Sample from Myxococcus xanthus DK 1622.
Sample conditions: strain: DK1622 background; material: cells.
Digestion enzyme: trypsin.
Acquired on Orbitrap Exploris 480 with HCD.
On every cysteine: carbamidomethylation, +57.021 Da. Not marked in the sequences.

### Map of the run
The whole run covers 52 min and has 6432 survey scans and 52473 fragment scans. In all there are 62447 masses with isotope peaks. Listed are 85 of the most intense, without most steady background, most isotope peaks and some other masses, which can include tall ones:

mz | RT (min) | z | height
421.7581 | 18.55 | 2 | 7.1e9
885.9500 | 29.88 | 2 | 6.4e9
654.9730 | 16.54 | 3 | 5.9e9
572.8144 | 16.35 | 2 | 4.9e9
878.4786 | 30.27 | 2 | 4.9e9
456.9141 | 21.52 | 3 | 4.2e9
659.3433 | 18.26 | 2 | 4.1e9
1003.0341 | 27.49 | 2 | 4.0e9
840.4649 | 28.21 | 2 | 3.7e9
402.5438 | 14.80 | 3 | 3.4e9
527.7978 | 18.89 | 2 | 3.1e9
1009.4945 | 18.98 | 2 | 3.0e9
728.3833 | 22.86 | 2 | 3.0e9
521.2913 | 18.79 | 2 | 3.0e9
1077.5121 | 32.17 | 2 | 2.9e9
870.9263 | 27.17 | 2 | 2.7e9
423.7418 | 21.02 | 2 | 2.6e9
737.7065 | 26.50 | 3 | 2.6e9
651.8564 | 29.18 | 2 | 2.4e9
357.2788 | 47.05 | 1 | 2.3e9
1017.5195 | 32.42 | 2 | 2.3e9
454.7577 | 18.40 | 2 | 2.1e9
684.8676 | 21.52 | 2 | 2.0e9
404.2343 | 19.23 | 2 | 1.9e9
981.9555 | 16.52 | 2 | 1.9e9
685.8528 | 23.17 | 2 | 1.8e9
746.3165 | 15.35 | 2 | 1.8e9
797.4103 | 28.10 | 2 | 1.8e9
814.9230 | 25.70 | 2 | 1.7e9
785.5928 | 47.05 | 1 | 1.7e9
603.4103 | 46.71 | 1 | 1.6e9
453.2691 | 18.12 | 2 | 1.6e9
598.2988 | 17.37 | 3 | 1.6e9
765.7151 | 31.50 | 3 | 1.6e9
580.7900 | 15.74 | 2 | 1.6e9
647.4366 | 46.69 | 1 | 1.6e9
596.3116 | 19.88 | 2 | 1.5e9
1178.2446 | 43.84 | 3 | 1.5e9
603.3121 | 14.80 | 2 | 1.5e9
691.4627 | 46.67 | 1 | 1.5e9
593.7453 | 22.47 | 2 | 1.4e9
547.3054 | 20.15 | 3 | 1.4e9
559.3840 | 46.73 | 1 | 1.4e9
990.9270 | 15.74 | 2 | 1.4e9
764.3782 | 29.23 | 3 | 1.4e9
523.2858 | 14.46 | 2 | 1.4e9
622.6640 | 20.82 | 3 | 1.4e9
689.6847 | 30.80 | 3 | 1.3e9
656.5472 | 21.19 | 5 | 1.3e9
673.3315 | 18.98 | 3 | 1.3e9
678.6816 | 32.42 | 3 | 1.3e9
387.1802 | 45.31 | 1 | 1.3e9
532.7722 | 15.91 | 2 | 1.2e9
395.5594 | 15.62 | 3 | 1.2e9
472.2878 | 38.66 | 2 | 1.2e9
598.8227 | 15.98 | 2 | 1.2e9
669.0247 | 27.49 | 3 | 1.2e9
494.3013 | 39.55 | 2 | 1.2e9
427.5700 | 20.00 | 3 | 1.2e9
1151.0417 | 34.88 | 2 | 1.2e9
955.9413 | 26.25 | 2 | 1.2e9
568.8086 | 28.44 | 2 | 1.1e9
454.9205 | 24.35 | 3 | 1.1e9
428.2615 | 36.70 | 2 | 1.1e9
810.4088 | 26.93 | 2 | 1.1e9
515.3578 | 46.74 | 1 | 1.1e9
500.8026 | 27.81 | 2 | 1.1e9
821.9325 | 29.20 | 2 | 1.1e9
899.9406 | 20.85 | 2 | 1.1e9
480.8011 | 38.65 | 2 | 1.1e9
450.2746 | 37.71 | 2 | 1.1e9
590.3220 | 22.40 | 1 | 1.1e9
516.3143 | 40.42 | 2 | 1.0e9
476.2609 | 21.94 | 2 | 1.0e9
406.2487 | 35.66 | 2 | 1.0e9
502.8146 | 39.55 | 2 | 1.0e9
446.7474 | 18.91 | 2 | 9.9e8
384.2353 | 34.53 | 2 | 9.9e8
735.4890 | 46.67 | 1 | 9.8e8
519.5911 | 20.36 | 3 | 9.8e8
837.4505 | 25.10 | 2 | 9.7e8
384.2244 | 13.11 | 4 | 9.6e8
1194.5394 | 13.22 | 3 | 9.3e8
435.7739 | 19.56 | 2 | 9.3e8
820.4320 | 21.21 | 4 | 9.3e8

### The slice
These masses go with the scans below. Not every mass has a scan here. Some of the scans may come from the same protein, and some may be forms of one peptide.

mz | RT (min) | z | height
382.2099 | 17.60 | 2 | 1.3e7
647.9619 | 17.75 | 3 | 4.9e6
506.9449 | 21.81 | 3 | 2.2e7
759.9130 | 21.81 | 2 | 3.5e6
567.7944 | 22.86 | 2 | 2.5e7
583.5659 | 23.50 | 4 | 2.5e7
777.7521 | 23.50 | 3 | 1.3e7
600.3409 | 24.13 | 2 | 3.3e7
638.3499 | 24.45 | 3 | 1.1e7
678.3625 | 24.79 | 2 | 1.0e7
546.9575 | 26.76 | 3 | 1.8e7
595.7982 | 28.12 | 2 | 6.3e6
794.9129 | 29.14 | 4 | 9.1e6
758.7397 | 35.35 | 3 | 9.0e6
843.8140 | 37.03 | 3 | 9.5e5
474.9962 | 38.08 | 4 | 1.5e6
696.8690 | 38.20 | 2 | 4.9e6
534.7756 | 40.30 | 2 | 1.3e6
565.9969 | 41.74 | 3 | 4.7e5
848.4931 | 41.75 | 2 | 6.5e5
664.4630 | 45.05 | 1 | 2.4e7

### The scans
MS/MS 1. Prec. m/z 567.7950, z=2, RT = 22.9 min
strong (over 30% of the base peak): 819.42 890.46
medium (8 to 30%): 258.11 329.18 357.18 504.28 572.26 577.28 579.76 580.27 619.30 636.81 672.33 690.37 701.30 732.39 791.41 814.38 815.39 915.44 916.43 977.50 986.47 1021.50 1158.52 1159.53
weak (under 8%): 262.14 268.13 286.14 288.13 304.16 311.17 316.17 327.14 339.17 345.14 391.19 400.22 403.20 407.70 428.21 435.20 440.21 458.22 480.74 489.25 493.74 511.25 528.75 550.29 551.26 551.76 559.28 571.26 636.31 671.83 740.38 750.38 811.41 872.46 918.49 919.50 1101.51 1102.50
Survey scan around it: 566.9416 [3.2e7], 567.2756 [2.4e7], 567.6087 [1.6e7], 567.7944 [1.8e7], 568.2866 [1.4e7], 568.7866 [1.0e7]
Match: IMASLDISER (prob. 99%)
Protein: Type IV pilus assembly ATPase PilB (pilB, Q1D098)
Peak identities:
304.16: y2
391.19: y3
504.28: y4
619.30: y5
732.39: y6
819.42: y7
890.46: y8
1021.50: y9
511.25: y9^2
316.17: b3
403.20: b4
872.46: y8-H2O
559.28: parent-NH3^2
Probably mixed in: AEGVALGDATLEHMER (3+), giving b3 258.11, b4 357.18, y3 435.20, y4 572.26, y5 701.30, y6 814.38, y7 915.44, y8 986.47, y9 1101.51, y10 1158.52

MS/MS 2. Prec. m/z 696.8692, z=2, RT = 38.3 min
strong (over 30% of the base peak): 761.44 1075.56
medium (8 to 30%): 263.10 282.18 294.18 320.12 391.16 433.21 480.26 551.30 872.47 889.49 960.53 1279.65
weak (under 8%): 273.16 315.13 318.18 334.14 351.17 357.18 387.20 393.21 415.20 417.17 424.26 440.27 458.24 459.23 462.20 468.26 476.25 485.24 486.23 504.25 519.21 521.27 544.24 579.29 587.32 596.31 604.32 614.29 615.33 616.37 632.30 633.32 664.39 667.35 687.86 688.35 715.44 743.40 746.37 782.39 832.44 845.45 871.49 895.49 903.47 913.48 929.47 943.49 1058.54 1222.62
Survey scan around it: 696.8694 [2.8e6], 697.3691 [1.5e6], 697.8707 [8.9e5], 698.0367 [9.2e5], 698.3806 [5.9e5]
Match: LGFDAQPLAWFK (prob. 99%)
Protein: Type IV pilus assembly ATPase PilB (pilB, Q1D098)
Peak identities:
294.18: y2
480.26: y3
551.30: y4
761.44: y6
889.49: y7
960.53: y8
1075.56: y9
1222.62: y10
1279.65: y11
318.18: b3
433.21: b4
504.25: b5
632.30: b6
913.48: b9
872.47: y7-NH3
1058.54: y9-NH3
415.20: b4-H2O
486.23: b5-H2O
614.29: b6-H2O
476.25: a5
687.86: parent-H2O^2
688.35: parent-NH3^2
263.10: FD internal
282.18: PLA internal
315.13: DAQ internal
320.12: GFD internal
334.14: FDA internal
391.16: GFDA internal
462.20: FDAQ internal
468.26: PLAW internal
615.33: PLAWF internal

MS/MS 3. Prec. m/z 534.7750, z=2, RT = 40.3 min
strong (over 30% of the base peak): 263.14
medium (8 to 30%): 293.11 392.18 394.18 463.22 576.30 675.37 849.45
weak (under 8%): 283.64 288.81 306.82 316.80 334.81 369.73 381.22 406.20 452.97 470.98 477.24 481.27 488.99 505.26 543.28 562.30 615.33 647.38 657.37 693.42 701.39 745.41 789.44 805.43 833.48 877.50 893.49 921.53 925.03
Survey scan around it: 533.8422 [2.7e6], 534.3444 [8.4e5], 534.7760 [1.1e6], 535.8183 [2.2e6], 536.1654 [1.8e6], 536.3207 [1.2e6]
Match: VAIYEVMPF (prob. 55%); else none of these (prob. 45%)
Protein: Type IV pilus assembly ATPase PilB (pilB, Q1D098), if the peptide is right
Peak identities:
263.14: y2
394.18: y3
576.30: b5
675.37: b6
657.37: b6-H2O
647.38: a6
293.11: YE internal
392.18: YEV internal
406.20: IYE internal
477.24: AIYE internal
505.26: IYEV internal

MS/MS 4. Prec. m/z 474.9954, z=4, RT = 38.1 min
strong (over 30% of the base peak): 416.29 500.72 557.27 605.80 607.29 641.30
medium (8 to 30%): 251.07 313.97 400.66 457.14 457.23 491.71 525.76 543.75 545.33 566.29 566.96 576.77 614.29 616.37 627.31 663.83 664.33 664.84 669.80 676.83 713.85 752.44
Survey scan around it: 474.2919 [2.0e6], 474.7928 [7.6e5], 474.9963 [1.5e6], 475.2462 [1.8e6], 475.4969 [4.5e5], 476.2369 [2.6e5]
Match: unknown

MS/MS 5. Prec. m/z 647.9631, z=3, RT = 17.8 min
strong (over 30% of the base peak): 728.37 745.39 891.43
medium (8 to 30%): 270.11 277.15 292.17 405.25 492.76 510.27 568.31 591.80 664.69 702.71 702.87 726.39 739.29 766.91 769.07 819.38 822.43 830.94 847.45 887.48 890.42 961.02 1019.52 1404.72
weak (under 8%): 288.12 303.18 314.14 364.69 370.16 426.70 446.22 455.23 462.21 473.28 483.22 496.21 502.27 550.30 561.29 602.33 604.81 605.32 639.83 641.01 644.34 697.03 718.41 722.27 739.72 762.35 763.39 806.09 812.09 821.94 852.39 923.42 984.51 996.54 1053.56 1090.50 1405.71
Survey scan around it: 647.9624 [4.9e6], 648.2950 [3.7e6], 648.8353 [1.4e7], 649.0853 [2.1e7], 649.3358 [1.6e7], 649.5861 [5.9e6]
Match: QHGSEEALAEAGCEGLAGR (prob. 90%)
Protein: Spermidine synthase (MXAN_5093, Q1D276)
Peak identities:
303.18: y3
473.28: y5
602.33: y6
762.35: y7
819.38: y8
890.42: y9
1090.50: y11
370.16: b7^2
852.39: b8
426.70: b8^2
923.42: b9
462.21: b9^2
722.27: b7-NH3
Probably mixed in: GTEAGANAFIQKPVSHHELTETVR (4+), giving b3 288.12, y5 605.32, y6 718.41, y7 847.45, y8 984.51, y12 1404.72

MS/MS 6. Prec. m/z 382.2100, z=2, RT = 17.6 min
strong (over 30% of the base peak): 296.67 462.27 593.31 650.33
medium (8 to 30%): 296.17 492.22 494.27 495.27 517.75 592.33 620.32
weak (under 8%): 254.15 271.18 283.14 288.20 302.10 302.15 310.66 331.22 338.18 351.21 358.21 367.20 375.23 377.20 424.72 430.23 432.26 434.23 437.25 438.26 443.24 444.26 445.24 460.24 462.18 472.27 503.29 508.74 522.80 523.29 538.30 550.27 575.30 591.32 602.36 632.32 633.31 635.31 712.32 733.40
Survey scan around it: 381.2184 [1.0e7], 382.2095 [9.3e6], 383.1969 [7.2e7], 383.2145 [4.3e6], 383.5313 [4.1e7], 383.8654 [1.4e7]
Match: LGMSSLR (prob. 99%)
Protein: Type IV pilus assembly ATPase PilB (pilB, Q1D098)
Peak identities:
288.20: y2
375.23: y3
462.27: y4
593.31: y5
650.33: y6
271.18: y2-NH3
358.21: y3-NH3
444.26: y4-H2O
445.24: y4-NH3
575.30: y5-H2O
632.32: y6-H2O
Probably mixed in: IDADLKDAMR (3+), giving y3 377.20, y4 492.22, y5 620.32, y6 733.40

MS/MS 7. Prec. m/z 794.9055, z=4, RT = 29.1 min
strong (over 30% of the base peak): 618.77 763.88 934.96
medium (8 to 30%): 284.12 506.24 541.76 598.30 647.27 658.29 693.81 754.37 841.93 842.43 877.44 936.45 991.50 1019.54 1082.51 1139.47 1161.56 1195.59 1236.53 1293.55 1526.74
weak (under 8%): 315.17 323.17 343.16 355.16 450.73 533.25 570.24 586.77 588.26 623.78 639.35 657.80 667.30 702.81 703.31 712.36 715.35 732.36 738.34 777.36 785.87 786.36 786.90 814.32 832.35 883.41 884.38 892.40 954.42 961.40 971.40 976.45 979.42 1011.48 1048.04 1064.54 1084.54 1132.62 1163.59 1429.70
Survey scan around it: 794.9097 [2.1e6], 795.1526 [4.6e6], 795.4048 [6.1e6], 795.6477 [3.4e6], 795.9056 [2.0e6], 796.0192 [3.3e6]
Match: KPAENVDEQALIDAGVPPDKIGTFTMYEK (prob. 90%)
Protein: Type IV pilus assembly ATPase PilB (pilB, Q1D098)
Peak identities:
976.45: y8
1429.70: y12
715.35: y12^2
1526.74: y13
763.88: y13^2
841.93: y15^2
877.44: y16^2
934.96: y17^2
991.50: y18^2
1048.04: y19^2
639.35: b6
754.37: b7
883.41: b8
1011.48: b9
506.24: b9^2
1082.51: b10
541.76: b10^2
1195.59: b11
598.30: b11^2
712.36: b13^2
533.25: b10-NH3^2
842.43: y15^2+i
Probably mixed in: ACEAEGLTFIGPPASAM[+15.9949]DSMGEK (3+), giving b8 832.35, b9 979.42, y11 1139.47, y12 1236.53, y13 1293.55

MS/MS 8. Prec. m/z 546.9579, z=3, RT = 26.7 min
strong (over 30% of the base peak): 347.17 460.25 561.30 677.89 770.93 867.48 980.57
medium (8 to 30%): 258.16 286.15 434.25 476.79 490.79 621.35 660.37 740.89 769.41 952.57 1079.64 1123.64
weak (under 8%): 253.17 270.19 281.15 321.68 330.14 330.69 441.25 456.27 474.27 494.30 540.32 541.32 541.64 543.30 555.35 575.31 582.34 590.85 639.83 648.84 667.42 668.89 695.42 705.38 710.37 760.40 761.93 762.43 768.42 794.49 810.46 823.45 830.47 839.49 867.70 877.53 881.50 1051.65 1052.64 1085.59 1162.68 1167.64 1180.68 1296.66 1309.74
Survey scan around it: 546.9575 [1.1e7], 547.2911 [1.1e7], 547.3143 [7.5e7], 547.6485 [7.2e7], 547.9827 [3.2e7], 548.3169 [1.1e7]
Match: TGAIEESKLTDFLSK (prob. 90%)
Protein: Type IV pilus assembly ATPase PilB (pilB, Q1D098)
Peak identities:
494.30: y4
710.37: y6
823.45: y7
1167.64: y10
1296.66: y11
648.84: y11^2
705.38: y12^2
740.89: y13^2
769.41: y14^2
575.31: y10-H2O^2
639.83: y11-H2O^2
760.40: y14-H2O^2

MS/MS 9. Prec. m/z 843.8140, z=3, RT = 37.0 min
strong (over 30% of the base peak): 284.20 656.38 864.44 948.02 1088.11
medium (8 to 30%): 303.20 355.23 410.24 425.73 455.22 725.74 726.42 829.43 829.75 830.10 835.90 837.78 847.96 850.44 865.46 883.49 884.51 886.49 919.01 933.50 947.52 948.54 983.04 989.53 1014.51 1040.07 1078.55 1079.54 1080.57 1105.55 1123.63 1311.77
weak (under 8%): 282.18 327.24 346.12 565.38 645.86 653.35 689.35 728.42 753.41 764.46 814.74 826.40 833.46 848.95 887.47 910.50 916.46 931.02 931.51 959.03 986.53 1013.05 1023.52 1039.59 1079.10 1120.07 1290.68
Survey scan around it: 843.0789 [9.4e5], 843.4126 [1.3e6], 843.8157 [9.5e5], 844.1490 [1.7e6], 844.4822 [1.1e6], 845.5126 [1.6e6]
Match: GLLAPLAGAPLEDPRVTVVELDVGK (prob. 90%)
Protein: Spermidine synthase (MXAN_5093, Q1D276)
Peak identities:
303.20: y3
1311.77: y12
656.38: y12^2
883.49: y16^2
919.01: y17^2
947.52: y18^2
983.04: y19^2
1039.59: y20^2
1088.11: y21^2
1123.63: y22^2
284.20: b3
355.23: b4
565.38: b6
764.46: b9
910.50: y17-NH3^2
1079.10: y21-H2O^2
327.24: a4
282.18: LAP internal
410.24: PLAGA internal
948.02: y18^2+i

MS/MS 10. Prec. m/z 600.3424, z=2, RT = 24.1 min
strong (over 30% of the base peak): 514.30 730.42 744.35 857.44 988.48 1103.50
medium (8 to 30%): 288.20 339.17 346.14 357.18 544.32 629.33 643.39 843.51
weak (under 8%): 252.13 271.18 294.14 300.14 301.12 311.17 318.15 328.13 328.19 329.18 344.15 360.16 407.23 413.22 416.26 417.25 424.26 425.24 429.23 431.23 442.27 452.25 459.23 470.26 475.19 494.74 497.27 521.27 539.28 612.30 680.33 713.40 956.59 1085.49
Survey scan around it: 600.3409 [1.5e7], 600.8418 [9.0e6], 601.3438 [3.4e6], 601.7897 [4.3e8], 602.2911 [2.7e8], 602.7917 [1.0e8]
Match: ENLISVQQLR (prob. 99%)
Protein: Type IV pilus assembly ATPase PilB (pilB, Q1D098)
Peak identities:
288.20: y2
416.26: y3
544.32: y4
643.39: y5
730.42: y6
843.51: y7
956.59: y8
357.18: b3
470.26: b4
271.18: y2-NH3
713.40: y6-NH3
339.17: b3-H2O
452.25: b4-H2O
539.28: b5-H2O
329.18: a3
442.27: a4

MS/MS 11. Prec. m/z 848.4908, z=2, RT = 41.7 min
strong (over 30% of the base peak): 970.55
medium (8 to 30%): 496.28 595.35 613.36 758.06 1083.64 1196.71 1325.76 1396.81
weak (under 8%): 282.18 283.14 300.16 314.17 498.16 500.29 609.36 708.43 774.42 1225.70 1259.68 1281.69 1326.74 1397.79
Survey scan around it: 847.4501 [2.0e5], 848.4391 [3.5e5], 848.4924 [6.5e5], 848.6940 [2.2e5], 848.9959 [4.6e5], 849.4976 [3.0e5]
Match: VTVAELLPVVVTWNR (prob. 90%)
Protein: Spermidine synthase (MXAN_5093, Q1D276)
Peak identities:
774.42: y6
970.55: y8
1083.64: y9
1196.71: y10
1325.76: y11
1396.81: y12
613.36: b6
282.18: b3-H2O
595.35: b6-H2O
708.43: b7-H2O
300.16: VAE internal
314.17: AEL internal

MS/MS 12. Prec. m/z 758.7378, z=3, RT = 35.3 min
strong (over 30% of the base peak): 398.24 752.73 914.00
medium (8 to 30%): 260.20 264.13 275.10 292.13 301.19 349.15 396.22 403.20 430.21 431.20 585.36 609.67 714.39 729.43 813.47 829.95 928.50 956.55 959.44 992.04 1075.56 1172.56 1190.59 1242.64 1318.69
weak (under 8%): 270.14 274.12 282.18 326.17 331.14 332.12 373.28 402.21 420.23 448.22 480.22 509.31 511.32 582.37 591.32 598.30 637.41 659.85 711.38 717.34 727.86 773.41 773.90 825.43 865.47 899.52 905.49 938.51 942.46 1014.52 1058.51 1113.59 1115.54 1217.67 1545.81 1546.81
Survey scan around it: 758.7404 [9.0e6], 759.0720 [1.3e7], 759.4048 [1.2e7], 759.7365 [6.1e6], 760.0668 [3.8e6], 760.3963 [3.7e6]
Match: QYGVPAINLKDFDVEPDIIK (prob. 99%)
Protein: Type IV pilus assembly ATPase PilB (pilB, Q1D098)
Peak identities:
260.20: y2
373.28: y3
585.36: y5
813.47: y7
928.50: y8
1075.56: y9
1190.59: y10
1318.69: y11
659.85: y11^2
1545.81: y13
773.41: y13^2
829.95: y14^2
865.47: y15^2
914.00: y16^2
992.04: y18^2
292.13: b2
349.15: b3
448.22: b4
905.49: y16-NH3^2
274.12: b2-H2O
275.10: b2-NH3
331.14: b3-H2O
332.12: b3-NH3
430.21: b4-H2O
598.30: b6-H2O
711.38: b7-H2O
825.43: b8-H2O
938.51: b9-H2O
591.32: b11-H2O^2
942.46: b17-H2O^2
264.13: a2
420.23: a4
752.73: parent-H2O^3
282.18: PAI internal
326.17: VEP internal
396.22: PAIN internal
509.31: PAINL internal
1546.81: y13+i
Probably mixed in: TMRPEVMGGVGGFGGLFALPPGK (3+), giving y3 301.19, y4 398.24, y5 511.32, y7 729.43, y10 956.55, b9 959.44, b10 1058.51, b12 1172.56, y13 1217.67

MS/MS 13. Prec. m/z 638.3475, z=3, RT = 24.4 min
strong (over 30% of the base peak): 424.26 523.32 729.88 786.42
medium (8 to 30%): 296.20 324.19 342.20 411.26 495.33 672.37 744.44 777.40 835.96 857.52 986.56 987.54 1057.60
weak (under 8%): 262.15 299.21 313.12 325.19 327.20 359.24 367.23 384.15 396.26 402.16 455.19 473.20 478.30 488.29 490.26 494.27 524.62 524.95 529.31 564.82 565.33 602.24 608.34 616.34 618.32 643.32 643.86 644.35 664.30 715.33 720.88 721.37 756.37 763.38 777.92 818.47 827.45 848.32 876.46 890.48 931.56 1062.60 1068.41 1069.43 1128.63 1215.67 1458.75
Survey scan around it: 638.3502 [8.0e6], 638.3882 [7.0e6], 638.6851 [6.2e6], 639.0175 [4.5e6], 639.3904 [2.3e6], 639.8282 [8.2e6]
Match: ELVIN[+0.9840]GASAAELKQEAIR (prob. 99%)
Protein: Type IV pilus assembly ATPase PilB (pilB, Q1D098)
Peak identities:
359.24: y3
488.29: y4
616.34: y5
744.44: y6
857.52: y7
986.56: y8
1057.60: y9
529.31: y9^2
1128.63: y10
564.82: y10^2
1215.67: y11
608.34: y11^2
643.86: y12^2
672.37: y13^2
1458.75: y14
729.88: y14^2
786.42: y15^2
524.62: y15^3
835.96: y16^2
342.20: b3
720.88: y14-H2O^2
721.37: y14-NH3^2
827.45: y16-NH3^2
324.19: b3-H2O
524.95: y15^3+i
565.33: y10^2+i

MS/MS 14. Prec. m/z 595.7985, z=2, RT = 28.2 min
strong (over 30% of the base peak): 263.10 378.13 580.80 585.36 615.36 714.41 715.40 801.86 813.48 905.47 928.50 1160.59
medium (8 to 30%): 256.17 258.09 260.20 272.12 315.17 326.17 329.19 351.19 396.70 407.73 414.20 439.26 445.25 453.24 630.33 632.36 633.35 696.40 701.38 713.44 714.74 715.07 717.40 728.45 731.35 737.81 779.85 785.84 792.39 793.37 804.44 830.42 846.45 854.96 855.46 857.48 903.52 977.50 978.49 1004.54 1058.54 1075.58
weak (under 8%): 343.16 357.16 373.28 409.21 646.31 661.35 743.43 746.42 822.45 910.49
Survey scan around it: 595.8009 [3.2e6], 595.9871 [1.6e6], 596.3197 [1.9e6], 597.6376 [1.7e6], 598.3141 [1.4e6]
Against scan 12, the neutral mass is about 1083.61 Da lighter. The peaks in common include that scan's y2, y3, y5, y7, y8 and y9.
Match: DFDVEPDIIK (prob. 99%)
Protein: Type IV pilus assembly ATPase PilB (pilB, Q1D098)
Peak identities:
260.20: y2
373.28: y3
585.36: y5
714.41: y6
813.48: y7
928.50: y8
1075.58: y9
263.10: b2
378.13: b3
696.40: y6-H2O
910.49: y8-H2O
1058.54: y9-NH3
326.17: VEP internal
439.26: PDII internal

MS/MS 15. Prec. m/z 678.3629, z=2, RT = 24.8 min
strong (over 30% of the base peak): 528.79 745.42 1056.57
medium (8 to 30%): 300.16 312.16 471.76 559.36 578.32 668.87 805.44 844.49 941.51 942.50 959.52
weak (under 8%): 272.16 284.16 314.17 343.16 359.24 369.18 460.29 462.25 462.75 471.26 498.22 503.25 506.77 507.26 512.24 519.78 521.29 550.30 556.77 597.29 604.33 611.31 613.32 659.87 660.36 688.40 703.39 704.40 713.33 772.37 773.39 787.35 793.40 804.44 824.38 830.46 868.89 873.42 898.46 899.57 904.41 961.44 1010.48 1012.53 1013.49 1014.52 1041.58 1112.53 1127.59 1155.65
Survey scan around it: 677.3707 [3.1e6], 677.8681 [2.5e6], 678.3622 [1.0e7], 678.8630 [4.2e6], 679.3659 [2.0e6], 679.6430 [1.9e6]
Match: AEVPDVGEVTLAR (prob. 99%)
Protein: Spermidine synthase (MXAN_5093, Q1D276)
Peak identities:
359.24: y3
460.29: y4
559.36: y5
688.40: y6
745.42: y7
844.49: y8
959.52: y9
1056.57: y10
528.79: y10^2
1155.65: y11
578.32: y11^2
300.16: b3
611.31: b6
941.51: y9-H2O
471.26: y9-H2O^2
519.78: y10-H2O^2
272.16: a3
312.16: VPD internal
369.18: PDVG internal
498.22: PDVGE internal
597.29: PDVGEV internal
Probably mixed in: EALVHTVMANLR (2+), giving b3 314.17, b5 550.30, y5 604.33, y6 703.39, y7 804.44

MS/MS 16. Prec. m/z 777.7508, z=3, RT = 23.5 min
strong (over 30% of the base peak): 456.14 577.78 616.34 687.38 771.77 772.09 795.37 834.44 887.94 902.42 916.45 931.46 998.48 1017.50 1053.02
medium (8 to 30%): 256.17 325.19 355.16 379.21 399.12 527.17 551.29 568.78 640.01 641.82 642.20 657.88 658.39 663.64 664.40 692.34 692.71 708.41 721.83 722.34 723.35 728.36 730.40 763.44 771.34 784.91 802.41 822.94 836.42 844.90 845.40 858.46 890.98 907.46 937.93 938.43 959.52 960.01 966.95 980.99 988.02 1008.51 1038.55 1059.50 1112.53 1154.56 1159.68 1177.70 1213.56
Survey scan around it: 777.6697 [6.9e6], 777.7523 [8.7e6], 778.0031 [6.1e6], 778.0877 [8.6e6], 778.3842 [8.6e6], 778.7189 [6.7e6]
Match: AALTGHLVLSTLHTNDAPGTVSR (prob. 99%)
Protein: Type IV pilus assembly ATPase PilB (pilB, Q1D098)
Peak identities:
616.34: y6
687.38: y7
802.41: y8
916.45: y9
1017.50: y10
1154.56: y11
577.78: y11^2
728.36: y14^2
784.91: y15^2
834.44: y16^2
890.98: y17^2
959.52: y18^2
988.02: y19^2
1038.55: y20^2
730.40: y21^3
256.17: b3
551.29: b6
763.44: b8
1177.70: b12
657.88: b13^2
708.41: b14^2
822.94: b16^2
858.46: b17^2
568.78: y11-H2O^2
1159.68: b12-H2O

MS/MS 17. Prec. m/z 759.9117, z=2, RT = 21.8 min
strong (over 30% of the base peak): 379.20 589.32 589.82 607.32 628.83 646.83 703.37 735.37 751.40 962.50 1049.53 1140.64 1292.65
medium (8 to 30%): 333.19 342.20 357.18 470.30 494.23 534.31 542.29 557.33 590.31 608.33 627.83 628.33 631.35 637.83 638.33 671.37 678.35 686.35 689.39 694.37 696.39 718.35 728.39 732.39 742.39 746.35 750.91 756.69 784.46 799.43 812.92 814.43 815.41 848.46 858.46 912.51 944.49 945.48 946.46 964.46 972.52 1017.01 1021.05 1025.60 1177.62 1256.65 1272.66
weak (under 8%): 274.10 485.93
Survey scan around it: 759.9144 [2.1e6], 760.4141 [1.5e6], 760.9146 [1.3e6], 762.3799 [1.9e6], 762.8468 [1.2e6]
Match: LLDKSNLQLDMTK (prob. 99%)
Protein: Type IV pilus assembly ATPase PilB (pilB, Q1D098)
Peak identities:
379.20: y3
494.23: y4
607.32: y5
735.37: y6
848.46: y7
962.50: y8
1049.53: y9
1177.62: y10
589.32: y10^2
1292.65: y11
646.83: y11^2
703.37: y12^2
342.20: b3
470.30: b4
557.33: b5
671.37: b6
784.46: b7
912.51: b8
1025.60: b9
1140.64: b10
718.35: y6-NH3
944.49: y8-H2O
945.48: y8-NH3
637.83: y11-H2O^2
638.33: y11-NH3^2
694.37: y12-H2O^2
627.83: b11-NH3^2
678.35: b12-NH3^2
750.91: parent-H2O^2
751.40: parent-NH3^2
357.18: QLD internal
589.82: y10^2+i
628.33: b11-NH3^2+i

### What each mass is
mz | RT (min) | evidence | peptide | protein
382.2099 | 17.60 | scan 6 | LGMSSLR | pilB
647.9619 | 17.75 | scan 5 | QHGSEEALAEAGCEGLAGR | Spermidine synthase (Q1D276)
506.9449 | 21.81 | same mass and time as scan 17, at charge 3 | LLDKSNLQLDMTK | pilB
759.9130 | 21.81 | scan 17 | LLDKSNLQLDMTK | pilB
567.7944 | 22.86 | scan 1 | IMASLDISER | pilB
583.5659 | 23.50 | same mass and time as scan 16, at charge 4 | AALTGHLVLSTLHTNDAPGTVSR | pilB
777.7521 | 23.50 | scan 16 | AALTGHLVLSTLHTNDAPGTVSR | pilB
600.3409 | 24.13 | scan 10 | ENLISVQQLR | pilB
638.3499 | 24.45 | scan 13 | ELVIN[+0.9840]GASAAELKQEAIR | pilB
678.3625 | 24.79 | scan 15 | AEVPDVGEVTLAR | Spermidine synthase (Q1D276)
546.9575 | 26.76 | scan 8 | TGAIEESKLTDFLSK | pilB
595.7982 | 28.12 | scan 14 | DFDVEPDIIK | pilB
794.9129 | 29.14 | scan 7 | KPAENVDEQALIDAGVPPDKIGTFTMYEK | pilB
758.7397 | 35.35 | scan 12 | QYGVPAINLKDFDVEPDIIK | pilB
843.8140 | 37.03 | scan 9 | GLLAPLAGAPLEDPRVTVVELDVGK | Spermidine synthase (Q1D276)
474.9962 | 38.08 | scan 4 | unknown | -
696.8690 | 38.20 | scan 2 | LGFDAQPLAWFK | pilB
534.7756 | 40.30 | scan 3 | VAIYEVMPF (uncertain) | pilB, if the peptide is right
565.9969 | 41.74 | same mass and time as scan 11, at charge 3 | VTVAELLPVVVTWNR | Spermidine synthase (Q1D276)
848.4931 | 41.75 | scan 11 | VTVAELLPVVVTWNR | Spermidine synthase (Q1D276)
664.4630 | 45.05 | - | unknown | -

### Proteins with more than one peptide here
- Scans 1, 2, 6, 7, 8, 10, 12, 13, 14, 16 and 17: 11 peptides of Type IV pilus assembly ATPase PilB (pilB, Q1D098). These scans cover residues 12-21, 41-75, 237-246, 283-307, 404-426, 459-487 and 516-540 of its 566 residues. Scan 3 may belong here too.
- Scans 5, 9, 11 and 15: 4 peptides of Spermidine synthase (MXAN_5093, Q1D276). These scans cover residues 10-22, 41-59 and 88-127 of its 227 residues.